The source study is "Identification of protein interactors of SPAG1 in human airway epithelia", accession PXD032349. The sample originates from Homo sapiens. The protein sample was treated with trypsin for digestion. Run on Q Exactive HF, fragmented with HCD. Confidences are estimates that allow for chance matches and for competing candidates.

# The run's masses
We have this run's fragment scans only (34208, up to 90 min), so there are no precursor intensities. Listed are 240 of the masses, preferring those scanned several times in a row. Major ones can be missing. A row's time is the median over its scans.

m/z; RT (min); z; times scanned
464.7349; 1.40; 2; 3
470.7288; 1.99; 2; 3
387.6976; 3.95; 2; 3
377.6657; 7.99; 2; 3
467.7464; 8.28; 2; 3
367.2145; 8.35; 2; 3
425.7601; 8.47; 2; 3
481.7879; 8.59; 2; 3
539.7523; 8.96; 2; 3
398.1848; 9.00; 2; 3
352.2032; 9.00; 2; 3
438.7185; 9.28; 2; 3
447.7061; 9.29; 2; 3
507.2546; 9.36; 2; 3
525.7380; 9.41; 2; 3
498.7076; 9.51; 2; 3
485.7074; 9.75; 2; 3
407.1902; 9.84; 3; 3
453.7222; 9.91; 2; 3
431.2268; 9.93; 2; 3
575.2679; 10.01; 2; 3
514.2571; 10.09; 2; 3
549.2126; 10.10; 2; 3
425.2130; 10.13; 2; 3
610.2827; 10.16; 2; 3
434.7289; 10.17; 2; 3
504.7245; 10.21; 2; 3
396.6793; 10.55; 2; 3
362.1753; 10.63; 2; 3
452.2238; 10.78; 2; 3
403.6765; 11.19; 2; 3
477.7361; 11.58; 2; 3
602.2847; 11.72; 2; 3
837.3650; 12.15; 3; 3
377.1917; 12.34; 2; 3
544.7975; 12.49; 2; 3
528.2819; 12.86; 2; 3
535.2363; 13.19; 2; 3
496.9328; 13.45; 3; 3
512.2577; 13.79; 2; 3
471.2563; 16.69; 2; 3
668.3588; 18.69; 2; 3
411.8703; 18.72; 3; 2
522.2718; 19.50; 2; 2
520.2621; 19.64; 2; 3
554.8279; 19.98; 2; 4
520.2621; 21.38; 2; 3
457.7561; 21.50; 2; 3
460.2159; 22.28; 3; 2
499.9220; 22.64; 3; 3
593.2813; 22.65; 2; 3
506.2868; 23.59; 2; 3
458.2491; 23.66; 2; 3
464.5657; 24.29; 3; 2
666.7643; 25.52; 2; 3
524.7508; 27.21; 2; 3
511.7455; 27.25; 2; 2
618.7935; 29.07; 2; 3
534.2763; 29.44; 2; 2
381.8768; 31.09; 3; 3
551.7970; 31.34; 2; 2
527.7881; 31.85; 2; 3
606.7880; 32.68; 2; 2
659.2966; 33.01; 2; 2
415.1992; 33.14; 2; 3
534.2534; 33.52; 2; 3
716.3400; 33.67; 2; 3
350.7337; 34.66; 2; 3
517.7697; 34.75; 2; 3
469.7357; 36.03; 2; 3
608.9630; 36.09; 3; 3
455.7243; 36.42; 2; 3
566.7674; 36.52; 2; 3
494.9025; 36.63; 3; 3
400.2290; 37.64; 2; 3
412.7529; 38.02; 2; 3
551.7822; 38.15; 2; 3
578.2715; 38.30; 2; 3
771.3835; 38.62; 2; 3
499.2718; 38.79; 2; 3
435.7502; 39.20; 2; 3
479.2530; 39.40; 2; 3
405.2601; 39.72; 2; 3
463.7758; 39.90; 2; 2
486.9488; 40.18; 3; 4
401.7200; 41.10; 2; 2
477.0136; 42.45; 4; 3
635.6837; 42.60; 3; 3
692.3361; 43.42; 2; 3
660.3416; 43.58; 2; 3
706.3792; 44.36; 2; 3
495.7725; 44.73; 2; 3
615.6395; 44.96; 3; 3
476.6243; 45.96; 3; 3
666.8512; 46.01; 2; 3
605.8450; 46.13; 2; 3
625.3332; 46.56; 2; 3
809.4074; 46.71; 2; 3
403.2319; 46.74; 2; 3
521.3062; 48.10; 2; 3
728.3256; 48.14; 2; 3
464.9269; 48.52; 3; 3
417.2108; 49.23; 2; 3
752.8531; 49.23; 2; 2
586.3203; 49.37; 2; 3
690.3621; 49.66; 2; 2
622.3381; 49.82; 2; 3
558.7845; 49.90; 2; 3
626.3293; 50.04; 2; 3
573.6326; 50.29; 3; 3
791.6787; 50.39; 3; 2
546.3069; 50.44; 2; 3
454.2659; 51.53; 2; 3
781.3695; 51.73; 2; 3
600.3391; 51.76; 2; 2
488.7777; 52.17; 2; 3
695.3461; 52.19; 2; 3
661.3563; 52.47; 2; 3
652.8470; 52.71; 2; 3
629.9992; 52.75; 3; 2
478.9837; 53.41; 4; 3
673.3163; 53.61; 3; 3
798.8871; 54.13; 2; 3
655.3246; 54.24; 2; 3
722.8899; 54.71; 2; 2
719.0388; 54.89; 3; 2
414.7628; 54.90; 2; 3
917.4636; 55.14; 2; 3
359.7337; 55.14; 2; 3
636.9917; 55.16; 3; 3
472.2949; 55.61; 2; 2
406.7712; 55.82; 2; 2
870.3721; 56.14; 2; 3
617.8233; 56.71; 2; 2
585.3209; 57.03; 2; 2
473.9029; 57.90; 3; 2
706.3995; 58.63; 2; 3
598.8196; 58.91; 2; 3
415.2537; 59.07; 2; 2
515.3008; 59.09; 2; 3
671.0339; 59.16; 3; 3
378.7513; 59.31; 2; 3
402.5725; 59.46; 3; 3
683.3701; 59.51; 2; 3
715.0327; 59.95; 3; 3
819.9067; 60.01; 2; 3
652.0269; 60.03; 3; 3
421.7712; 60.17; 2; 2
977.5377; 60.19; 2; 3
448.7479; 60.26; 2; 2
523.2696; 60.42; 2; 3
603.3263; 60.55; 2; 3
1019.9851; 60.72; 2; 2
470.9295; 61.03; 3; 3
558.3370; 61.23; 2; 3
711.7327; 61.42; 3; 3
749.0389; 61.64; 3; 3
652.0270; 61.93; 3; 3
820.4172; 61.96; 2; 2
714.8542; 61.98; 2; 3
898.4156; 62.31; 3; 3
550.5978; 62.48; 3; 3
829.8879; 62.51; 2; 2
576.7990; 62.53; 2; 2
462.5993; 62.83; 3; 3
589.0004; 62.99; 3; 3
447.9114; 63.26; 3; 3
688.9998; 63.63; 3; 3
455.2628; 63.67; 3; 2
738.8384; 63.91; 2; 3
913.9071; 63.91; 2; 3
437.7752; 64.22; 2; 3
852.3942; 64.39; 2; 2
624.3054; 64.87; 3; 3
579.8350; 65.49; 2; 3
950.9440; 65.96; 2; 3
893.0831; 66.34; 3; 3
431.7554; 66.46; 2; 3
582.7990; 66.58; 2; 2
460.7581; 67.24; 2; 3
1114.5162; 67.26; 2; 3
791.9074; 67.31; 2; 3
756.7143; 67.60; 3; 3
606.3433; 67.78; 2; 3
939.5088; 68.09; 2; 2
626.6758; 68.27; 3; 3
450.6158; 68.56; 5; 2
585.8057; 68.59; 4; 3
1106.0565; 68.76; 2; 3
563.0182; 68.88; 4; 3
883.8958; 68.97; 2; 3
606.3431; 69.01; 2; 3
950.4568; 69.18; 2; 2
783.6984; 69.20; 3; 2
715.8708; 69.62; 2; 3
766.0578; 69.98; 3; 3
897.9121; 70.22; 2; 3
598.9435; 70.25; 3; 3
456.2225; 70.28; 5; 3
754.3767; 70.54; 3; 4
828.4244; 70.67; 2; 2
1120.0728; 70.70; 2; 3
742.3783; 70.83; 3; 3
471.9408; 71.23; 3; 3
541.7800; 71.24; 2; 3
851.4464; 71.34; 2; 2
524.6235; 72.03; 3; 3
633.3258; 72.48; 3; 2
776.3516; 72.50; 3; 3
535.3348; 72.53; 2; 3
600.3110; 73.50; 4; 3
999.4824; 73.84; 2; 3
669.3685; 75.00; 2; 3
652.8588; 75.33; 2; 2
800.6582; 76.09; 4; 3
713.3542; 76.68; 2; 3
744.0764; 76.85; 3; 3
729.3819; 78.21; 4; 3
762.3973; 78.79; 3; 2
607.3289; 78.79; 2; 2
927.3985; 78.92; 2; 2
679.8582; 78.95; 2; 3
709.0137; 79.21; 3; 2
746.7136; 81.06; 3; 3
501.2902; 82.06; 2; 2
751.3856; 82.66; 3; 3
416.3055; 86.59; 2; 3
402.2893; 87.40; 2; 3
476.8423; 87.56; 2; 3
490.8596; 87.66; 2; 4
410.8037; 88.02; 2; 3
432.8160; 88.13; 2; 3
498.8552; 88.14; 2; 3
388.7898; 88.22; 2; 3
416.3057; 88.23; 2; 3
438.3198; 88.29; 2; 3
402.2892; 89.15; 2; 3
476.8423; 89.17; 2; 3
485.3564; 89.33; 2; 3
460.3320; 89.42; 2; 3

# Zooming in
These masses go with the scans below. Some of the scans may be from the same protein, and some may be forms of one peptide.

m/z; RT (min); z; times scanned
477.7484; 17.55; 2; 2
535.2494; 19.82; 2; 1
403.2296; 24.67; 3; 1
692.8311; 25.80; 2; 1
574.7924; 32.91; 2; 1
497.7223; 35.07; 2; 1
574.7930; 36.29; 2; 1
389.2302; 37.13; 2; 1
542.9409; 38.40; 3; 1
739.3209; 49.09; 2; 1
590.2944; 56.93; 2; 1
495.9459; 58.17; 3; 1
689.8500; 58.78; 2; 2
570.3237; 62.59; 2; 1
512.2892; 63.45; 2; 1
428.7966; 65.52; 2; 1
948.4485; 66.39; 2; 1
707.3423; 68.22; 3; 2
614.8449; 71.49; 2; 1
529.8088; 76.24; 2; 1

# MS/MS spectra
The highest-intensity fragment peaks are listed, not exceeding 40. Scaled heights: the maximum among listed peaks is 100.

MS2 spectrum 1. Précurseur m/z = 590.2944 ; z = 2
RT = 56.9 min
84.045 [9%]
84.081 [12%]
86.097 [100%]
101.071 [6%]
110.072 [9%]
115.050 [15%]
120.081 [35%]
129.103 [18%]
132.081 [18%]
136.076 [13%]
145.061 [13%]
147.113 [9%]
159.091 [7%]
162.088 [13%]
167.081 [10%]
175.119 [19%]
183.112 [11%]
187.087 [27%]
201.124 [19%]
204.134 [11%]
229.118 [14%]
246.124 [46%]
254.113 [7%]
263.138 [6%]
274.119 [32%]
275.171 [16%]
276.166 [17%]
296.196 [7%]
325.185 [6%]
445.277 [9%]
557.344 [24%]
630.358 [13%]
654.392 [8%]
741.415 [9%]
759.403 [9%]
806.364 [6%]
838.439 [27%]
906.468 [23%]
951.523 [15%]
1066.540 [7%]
Ranked matches:
1) SWFEGQGLAGK (99%)
Fragment matches:
imm E-18	84.045
imm K-17	84.081
imm L/I	86.097
imm Q	101.071
imm F	120.081
y1-18	129.103
y1	147.113
imm W	159.091
y2	204.134
a2	246.124
b2	274.119
y3	275.171
y5	445.277
y7	630.358
y8	759.403
y9	906.468

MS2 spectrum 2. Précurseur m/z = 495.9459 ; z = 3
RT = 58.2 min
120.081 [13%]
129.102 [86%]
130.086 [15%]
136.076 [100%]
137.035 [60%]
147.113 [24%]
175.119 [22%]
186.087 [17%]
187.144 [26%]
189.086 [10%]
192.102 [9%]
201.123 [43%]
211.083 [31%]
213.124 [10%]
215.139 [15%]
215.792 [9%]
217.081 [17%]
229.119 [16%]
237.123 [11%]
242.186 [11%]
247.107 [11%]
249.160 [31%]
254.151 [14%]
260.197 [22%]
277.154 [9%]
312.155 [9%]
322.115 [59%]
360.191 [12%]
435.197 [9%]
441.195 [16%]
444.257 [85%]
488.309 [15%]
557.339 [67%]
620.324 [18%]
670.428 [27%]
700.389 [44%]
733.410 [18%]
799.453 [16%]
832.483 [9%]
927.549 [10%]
Ranked matches:
1) YLYTLVITDKEK (90%)
2) VESEIKVPDVELK isolated at M+1 (5%)
Fragment matches for the leading candidate:
y1-18	129.102
y1-17	130.086
imm Y	136.076
y1	147.113
a2	249.160
b2	277.154
y5	620.324
y6	733.410
y7	832.483
y8-18	927.549

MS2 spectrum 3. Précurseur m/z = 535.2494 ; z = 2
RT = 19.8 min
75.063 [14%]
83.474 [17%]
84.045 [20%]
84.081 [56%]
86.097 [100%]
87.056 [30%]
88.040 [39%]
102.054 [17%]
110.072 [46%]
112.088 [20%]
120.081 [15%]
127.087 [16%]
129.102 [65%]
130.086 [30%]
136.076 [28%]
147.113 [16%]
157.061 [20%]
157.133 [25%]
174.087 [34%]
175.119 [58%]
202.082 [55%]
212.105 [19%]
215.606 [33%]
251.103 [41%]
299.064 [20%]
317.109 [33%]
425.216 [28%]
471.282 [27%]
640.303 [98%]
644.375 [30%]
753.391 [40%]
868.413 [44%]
Ranked matches:
1) NSDISQSYR (99%)
Fragment matches:
imm Q-17	84.045
imm L/I	86.097
a1	87.056
imm D	88.040
imm R-17	112.088
imm Y	136.076
a2	174.087
y1	175.119
b2	202.082
int(SY)	251.103
b3	317.109
y3	425.216
y5	640.303
y6	753.391
y7	868.413

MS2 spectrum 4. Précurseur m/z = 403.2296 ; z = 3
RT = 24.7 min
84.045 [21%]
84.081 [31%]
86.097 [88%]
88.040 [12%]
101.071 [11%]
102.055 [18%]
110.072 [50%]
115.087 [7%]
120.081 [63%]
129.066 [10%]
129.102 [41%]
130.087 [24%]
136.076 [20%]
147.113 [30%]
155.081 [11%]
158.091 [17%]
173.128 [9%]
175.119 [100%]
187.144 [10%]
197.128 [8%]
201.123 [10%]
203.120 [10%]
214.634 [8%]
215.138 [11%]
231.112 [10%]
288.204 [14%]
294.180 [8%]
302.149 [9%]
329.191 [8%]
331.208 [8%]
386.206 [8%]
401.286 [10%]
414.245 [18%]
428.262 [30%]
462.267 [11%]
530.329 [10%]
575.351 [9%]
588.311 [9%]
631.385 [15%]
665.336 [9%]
Ranked matches:
1) SGRIYTEIIR (99%)
Fragment matches:
imm E-18	84.045
imm L/I	86.097
imm E	102.055
imm Y	136.076
y1-17	158.091
y1	175.119
y2	288.204
y3	401.286
b4	414.245
y4	530.329

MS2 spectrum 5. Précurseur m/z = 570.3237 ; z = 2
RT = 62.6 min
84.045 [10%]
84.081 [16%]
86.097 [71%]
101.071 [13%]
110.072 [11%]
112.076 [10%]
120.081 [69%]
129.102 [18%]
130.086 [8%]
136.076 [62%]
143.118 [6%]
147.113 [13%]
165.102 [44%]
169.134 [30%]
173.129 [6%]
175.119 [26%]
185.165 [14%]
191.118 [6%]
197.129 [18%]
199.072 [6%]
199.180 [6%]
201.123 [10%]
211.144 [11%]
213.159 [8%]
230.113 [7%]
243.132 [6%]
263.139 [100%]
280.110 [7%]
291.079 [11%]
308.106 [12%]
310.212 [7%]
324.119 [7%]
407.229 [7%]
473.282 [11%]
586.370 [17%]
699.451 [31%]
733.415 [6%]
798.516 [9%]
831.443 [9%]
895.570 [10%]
Ranked matches:
1) EDPVLLQGIR (99%)
Fragment matches:
imm E-18	84.045
imm L/I	86.097
imm Q	101.071
y1	175.119
int(PVL)	310.212
b3-18	324.119
y4	473.282
y5	586.370
y6	699.451
y7	798.516
y8	895.570

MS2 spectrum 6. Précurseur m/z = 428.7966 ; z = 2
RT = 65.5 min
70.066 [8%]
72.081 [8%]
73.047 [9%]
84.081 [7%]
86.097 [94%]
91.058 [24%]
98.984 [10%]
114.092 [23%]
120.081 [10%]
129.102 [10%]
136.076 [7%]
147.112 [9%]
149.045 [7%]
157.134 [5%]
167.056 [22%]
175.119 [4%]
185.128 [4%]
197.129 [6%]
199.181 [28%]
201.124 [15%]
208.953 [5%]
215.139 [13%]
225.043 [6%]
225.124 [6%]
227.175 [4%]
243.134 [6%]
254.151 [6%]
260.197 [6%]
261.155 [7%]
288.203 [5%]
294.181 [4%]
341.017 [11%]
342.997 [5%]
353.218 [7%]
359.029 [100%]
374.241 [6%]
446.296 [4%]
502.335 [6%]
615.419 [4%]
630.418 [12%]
Ranked matches:
1) LIAISVLK (99%)
Fragment matches:
imm V	72.081
imm K-17	84.081
imm L/I	86.097
y1-18	129.102
y1	147.112
a2	199.181
y4-17^2	215.139
b2	227.175
y2	260.197
y4	446.296
y6	630.418

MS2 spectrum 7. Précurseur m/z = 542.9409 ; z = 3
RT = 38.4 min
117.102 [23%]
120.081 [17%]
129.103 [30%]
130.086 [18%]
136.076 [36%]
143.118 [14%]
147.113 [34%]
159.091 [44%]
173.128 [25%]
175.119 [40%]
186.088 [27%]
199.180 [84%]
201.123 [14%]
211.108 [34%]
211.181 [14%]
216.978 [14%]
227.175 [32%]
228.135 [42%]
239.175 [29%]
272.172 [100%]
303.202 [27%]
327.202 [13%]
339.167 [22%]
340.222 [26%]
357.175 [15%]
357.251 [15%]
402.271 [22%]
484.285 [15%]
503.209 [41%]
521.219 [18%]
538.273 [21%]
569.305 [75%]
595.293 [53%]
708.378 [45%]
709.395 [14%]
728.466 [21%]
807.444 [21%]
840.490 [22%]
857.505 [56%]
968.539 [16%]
Ranked matches:
1) LINANM[Oxidation]M[Oxidation]VLGHEPR (99%)
Fragment matches:
y1	175.119
a2	199.180
b2	227.175
y2	272.172
y4	538.273
y5	595.293
y6	708.378
y7	807.444

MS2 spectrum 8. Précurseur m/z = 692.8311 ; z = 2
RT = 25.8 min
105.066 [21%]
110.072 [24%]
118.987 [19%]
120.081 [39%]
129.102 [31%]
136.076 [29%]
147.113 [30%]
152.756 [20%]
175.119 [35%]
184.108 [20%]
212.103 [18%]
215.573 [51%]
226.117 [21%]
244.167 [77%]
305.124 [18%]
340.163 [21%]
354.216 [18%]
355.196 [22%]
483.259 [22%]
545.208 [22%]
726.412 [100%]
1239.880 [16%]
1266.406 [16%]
Ranked matches:
1) NPQM[Oxidation]GDPGSLQPK (90%)
Fragment matches:
y1-18	129.102
y1	147.113
a2	184.108
b2	212.103
int(PQ)	226.117
y2	244.167
b3	340.163
y3-18	354.216
y3-17	355.196
int(PGSLQ)	483.259
y7	726.412

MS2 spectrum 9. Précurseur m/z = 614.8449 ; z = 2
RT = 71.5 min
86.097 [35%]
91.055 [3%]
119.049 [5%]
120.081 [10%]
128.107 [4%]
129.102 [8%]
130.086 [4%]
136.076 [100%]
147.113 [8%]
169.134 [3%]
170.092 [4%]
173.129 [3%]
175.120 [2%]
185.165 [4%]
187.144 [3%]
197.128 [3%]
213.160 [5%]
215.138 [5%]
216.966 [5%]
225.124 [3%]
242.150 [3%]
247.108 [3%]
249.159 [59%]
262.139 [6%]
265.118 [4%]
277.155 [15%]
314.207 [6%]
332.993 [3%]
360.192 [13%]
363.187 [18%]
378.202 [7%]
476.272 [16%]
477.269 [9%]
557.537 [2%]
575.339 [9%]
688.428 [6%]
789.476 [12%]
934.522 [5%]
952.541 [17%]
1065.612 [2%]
Relative to scan 2, this peptide measures about 257.14 Da lighter. Recurring here: scan 2's b2 and y1. Moved by the same mass: that scan's y5 to 363.187 (y3 here), y6 to 476.272 (y4 here), y7 to 575.339 (y5 here).
Ranked matches:
1) YLYTLVITDK (99%)
Fragment matches:
imm L/I	86.097
y1-18	129.102
y1-17	130.086
imm Y	136.076
y1	147.113
int(LV-28)	185.165
int(TL-28)	187.144
int(TL-18)	197.128
int(LV)	213.160
int(TL)	215.138
int(YT-18)	247.108
a2	249.159
y2	262.139
int(YT)	265.118
b2	277.155
int(TLV)	314.207
int(LYT-18)	360.192
y3	363.187
int(LYT)	378.202
y4	476.272
int(YTLV)	477.269
y5	575.339
y6	688.428
y7	789.476
y8-18	934.522
y8	952.541
y9	1065.612

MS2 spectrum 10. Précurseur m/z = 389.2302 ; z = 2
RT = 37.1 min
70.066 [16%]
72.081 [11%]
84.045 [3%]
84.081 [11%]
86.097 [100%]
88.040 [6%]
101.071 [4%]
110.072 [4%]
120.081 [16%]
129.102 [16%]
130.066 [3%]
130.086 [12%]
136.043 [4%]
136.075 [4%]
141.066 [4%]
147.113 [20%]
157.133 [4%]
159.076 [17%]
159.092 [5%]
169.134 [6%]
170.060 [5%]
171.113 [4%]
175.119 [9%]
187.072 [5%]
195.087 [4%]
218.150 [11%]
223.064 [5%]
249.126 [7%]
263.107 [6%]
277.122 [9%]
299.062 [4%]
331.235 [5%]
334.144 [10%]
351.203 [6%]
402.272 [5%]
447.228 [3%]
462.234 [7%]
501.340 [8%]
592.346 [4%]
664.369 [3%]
Ranked matches:
1) EFGILAK (99%)
Fragment matches:
imm E-18	84.045
imm K-17	84.081
imm L/I	86.097
imm F	120.081
y1-18	129.102
y1-17	130.086
y1	147.113
int(GI)	171.113
y2	218.150
a2	249.126
b2	277.122
y3	331.235
b3	334.144
b4	447.228
y5	501.340

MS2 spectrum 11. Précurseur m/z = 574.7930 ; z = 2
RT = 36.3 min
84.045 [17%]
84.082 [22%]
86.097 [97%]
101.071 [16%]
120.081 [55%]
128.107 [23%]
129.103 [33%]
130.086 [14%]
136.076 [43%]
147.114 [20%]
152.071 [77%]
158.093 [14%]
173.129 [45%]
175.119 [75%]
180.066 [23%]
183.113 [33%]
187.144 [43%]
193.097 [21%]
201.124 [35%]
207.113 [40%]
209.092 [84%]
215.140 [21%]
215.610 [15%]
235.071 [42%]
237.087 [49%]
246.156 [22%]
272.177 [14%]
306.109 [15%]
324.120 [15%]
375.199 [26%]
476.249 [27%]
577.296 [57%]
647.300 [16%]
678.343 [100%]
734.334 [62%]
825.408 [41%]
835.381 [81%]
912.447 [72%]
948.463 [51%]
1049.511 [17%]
Ranked matches:
1) VTLTSE[Methyl]EEAR (45%)
2) VTLTSEE[Methyl]EAR (45%)
Fragment matches for the leading candidate:
imm E-18	84.045
imm L/I	86.097
y1-17	158.093
a2	173.129
y1	175.119
b2-18	183.113
b2	201.124
y2	246.156
y3	375.199
y5	647.300
y6	734.334
y7	835.381
y8	948.463
y9	1049.511

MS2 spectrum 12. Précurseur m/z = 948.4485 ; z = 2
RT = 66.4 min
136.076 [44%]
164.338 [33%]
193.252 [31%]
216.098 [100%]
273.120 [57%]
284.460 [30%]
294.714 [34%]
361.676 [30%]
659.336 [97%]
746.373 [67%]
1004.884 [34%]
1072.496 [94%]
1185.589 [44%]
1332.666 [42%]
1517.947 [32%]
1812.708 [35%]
Ranked matches:
1) NTGYQFIYYSPENTAK (90%)
Fragment matches:
imm Y	136.076
b2	216.098
b3	273.120
y6	659.336
y7	746.373
y9	1072.496
y10	1185.589
y11	1332.666

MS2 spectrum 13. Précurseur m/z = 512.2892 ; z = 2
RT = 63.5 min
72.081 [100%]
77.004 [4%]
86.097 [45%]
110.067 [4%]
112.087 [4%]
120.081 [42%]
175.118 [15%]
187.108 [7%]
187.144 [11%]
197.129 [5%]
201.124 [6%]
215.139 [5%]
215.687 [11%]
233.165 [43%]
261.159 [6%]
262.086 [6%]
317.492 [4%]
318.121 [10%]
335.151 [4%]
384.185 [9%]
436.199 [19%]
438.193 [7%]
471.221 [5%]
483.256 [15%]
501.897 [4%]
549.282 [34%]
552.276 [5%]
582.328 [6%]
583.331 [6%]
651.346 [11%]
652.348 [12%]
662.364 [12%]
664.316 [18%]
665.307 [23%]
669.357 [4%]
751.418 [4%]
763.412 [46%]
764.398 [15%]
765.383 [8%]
Ranked matches:
1) FITILC[Carbamidomethyl]TR (99%)
Fragment matches:
imm L/I	86.097
imm R-17	112.087
imm F	120.081
y1	175.118
int(IT-28)	187.144
int(IT-18)	197.129
int(IT)	215.139
a2	233.165
b2	261.159
int(C[Carbamidomethyl]T)	262.086
y3	436.199
y4	549.282
y5	662.364
y6	763.412

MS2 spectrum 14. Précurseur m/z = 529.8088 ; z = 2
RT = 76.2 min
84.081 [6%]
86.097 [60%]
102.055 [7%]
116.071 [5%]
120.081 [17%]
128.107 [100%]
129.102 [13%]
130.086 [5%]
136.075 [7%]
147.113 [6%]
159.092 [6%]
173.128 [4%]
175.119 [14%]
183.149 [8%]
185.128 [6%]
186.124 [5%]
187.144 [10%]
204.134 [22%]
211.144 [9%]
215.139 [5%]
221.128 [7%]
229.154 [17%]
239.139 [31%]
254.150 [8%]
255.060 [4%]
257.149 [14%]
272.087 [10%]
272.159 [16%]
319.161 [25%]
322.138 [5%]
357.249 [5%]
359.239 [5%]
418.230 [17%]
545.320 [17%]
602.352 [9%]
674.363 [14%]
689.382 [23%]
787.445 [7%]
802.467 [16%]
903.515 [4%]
Ranked matches:
1) [Carbamidomethyl]-TLLEILDGK (65%)
Fragment matches:
imm K-17	84.081
imm L/I	86.097
imm E	102.055
y1-18	129.102
y1-17	130.086
y1	147.113
y2-18	186.124
y2	204.134
b2-18	254.150
b2	272.159
y3	319.161
a3	357.249
y5	545.320
y6	674.363
y7	787.445

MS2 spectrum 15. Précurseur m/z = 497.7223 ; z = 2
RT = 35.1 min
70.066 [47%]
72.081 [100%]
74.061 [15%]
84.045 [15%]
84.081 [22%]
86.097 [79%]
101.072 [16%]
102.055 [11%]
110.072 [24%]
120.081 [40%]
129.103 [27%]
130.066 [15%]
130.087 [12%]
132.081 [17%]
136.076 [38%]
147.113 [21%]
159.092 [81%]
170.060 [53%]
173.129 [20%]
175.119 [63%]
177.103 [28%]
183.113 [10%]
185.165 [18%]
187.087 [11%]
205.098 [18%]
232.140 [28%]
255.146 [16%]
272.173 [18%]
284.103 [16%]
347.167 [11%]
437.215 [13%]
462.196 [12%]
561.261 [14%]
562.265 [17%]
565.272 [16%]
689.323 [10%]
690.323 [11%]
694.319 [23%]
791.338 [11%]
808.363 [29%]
Ranked matches:
1) WNEQFDR (99%)
Fragment matches:
imm E-18	84.045
imm Q	101.072
imm E	102.055
imm F	120.081
imm W	159.092
y1	175.119
b2-17	284.103
y3	437.215
y4	565.272
y5	694.319
y6-17	791.338
y6	808.363
Another precursor seems to contribute: GFVQVDDGR, 2+, precursor 496.74. Ions: b2 205.098, y2 232.140, y3 347.167, y4 462.196, y5 561.261, y6 689.323

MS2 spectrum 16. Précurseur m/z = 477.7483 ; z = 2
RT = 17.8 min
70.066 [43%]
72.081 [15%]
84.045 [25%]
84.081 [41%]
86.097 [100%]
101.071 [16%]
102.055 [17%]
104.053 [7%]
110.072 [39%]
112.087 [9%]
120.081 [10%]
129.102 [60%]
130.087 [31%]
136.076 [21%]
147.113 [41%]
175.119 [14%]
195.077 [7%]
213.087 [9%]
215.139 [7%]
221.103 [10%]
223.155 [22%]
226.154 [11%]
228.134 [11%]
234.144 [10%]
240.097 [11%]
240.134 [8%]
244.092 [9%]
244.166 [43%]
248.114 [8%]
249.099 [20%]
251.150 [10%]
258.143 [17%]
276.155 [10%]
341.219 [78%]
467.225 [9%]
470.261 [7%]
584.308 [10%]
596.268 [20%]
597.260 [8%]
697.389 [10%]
Ranked matches:
1) QELNEPPK (99%)
Fragment matches:
imm P	70.066
imm E-18	84.045
imm K-17	84.081
imm L/I	86.097
a1	101.071
imm E	102.055
y1-18	129.102
y1-17	130.087
y1	147.113
y2-18	226.154
int(LN)	228.134
b2-18	240.097
int(NE)	244.092
y2	244.166
y3	341.219
b4-18	467.225
y4	470.261
y5	584.308
b5-18	596.268
y6	697.389

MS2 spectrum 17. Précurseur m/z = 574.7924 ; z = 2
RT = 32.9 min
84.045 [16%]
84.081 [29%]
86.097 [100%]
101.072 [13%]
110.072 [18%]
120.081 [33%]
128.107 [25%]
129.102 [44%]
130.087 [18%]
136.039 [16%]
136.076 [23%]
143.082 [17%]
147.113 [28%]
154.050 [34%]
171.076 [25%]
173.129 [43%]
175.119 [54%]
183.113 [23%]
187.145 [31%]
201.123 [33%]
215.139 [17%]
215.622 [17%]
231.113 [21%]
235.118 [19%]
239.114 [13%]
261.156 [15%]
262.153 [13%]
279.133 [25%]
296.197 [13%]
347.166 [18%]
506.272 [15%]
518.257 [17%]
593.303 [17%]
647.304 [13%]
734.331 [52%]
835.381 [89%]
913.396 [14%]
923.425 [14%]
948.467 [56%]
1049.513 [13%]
Ranked matches:
1) VTLTSEEE[Methyl]AR (45%)
2) VTLTSEE[Methyl]EAR (45%)
Fragment matches for the leading candidate:
imm E-18	84.045
imm L/I	86.097
a2	173.129
y1	175.119
b2-18	183.113
int(TL-28)	187.145
b2	201.123
int(TL)	215.139
b3-18	296.197
y4	518.257
y5	647.304
y6	734.331
y7	835.381
y8	948.467
y9	1049.513

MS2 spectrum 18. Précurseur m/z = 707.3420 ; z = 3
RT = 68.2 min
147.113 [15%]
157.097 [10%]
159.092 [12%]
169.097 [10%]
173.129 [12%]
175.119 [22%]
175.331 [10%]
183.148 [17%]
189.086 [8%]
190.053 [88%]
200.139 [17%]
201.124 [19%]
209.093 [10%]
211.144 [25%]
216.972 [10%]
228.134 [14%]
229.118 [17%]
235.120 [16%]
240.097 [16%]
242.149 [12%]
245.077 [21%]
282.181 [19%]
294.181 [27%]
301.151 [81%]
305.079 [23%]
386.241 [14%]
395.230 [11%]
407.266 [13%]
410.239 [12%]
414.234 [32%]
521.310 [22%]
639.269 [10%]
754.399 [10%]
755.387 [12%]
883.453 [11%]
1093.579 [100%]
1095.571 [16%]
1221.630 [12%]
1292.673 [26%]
Ranked matches:
1) [Acetyl]-M[Oxidation]DEPSPLAQPLELNQHSR (90%)
Fragment matches:
y1	175.119
b1	190.053
int(PLA)	282.181
b2	305.079
int(PSPL)	395.230
int(PLAQ)	410.239
y6	754.399
y7	883.453
y9	1093.579
y10	1221.630
y11	1292.673

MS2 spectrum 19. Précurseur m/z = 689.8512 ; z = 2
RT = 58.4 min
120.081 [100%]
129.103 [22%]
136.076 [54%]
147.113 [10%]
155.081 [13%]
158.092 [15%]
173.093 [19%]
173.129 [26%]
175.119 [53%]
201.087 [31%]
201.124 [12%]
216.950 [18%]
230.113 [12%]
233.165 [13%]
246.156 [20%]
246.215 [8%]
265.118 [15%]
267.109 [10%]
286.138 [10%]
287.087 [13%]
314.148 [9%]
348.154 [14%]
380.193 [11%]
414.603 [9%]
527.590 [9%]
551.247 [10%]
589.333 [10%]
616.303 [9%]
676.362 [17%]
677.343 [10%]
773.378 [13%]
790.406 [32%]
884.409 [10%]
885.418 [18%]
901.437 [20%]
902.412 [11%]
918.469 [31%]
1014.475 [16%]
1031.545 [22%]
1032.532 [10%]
Ranked matches:
1) EAFLQNSSVLDR (99%)
Fragment matches:
imm F	120.081
y1-17	158.092
a2	173.093
y1	175.119
b2	201.087
b3	348.154
y5	589.333
y6	676.362
y7-17	773.378
y7	790.406
y8-17	901.437
y8	918.469
y9	1031.545

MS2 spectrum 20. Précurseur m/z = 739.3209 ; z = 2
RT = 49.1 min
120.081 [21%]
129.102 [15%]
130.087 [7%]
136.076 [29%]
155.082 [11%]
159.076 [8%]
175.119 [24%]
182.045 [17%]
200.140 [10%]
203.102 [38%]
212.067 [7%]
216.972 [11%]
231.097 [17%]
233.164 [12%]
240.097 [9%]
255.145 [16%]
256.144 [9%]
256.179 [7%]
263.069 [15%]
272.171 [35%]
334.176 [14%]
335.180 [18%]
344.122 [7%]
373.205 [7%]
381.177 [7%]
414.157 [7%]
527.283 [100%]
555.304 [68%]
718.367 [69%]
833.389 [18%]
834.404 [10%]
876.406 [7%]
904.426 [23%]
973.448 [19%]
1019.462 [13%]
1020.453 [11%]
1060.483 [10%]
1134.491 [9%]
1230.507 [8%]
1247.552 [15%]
Ranked matches:
1) TENNDADYPWPR (99%)
Fragment matches:
imm Y	136.076
y1	175.119
a2	203.102
b2	231.097
y2-17	255.145
y2	272.171
int(NND)	344.122
y4	555.304
y5	718.367
y6	833.389
y7	904.426
y8	1019.462
y10-17	1230.507
y10	1247.552

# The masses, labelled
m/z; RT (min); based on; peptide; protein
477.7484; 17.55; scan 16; QELNEPPK; PDLIM1
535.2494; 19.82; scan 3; NSDISQSYR; MTSS1
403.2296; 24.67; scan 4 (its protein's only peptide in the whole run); SGRIYTEIIR; TRANK1 (rests on one peptide)
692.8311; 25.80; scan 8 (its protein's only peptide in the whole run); NPQM[Oxidation]GDPGSLQPK; FNBP1L (rests on one peptide)
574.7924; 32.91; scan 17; VTLTSEEE[Methyl]AR (site uncertain); LDHA
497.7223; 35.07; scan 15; WNEQFDR; SERPINB8
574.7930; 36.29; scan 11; VTLTSE[Methyl]EEAR (site uncertain); LDHA
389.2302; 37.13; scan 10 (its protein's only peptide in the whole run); EFGILAK; KNTC1 (rests on one peptide)
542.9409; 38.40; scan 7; LINANM[Oxidation]M[Oxidation]VLGHEPR; PSMD14
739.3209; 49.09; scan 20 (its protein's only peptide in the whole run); TENNDADYPWPR; UPK1B (rests on one peptide)
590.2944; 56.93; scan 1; SWFEGQGLAGK; UNC45A
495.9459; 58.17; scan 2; YLYTLVITDKEK; RPL38
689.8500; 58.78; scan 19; EAFLQNSSVLDR; SYNE2
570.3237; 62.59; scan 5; EDPVLLQGIR; KDM3B
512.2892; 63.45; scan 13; FITILC[Carbamidomethyl]TR; ANXA8 (or a close relative)
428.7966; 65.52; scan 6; LIAISVLK; DOCK9
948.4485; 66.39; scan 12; NTGYQFIYYSPENTAK; INPP4B
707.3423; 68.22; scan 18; [Acetyl]-M[Oxidation]DEPSPLAQPLELNQHSR; ACACA
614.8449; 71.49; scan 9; YLYTLVITDK; RPL38
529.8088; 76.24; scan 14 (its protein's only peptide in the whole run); [Carbamidomethyl]-TLLEILDGK (uncertain); HOMER1, if the peptide is right (rests on one peptide)

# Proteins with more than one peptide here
- Scans 2 and 9: 2 peptides of Large ribosomal subunit protein eL38 (RPL38, P63173). These scans cover residues 41-52 of its 70 residues.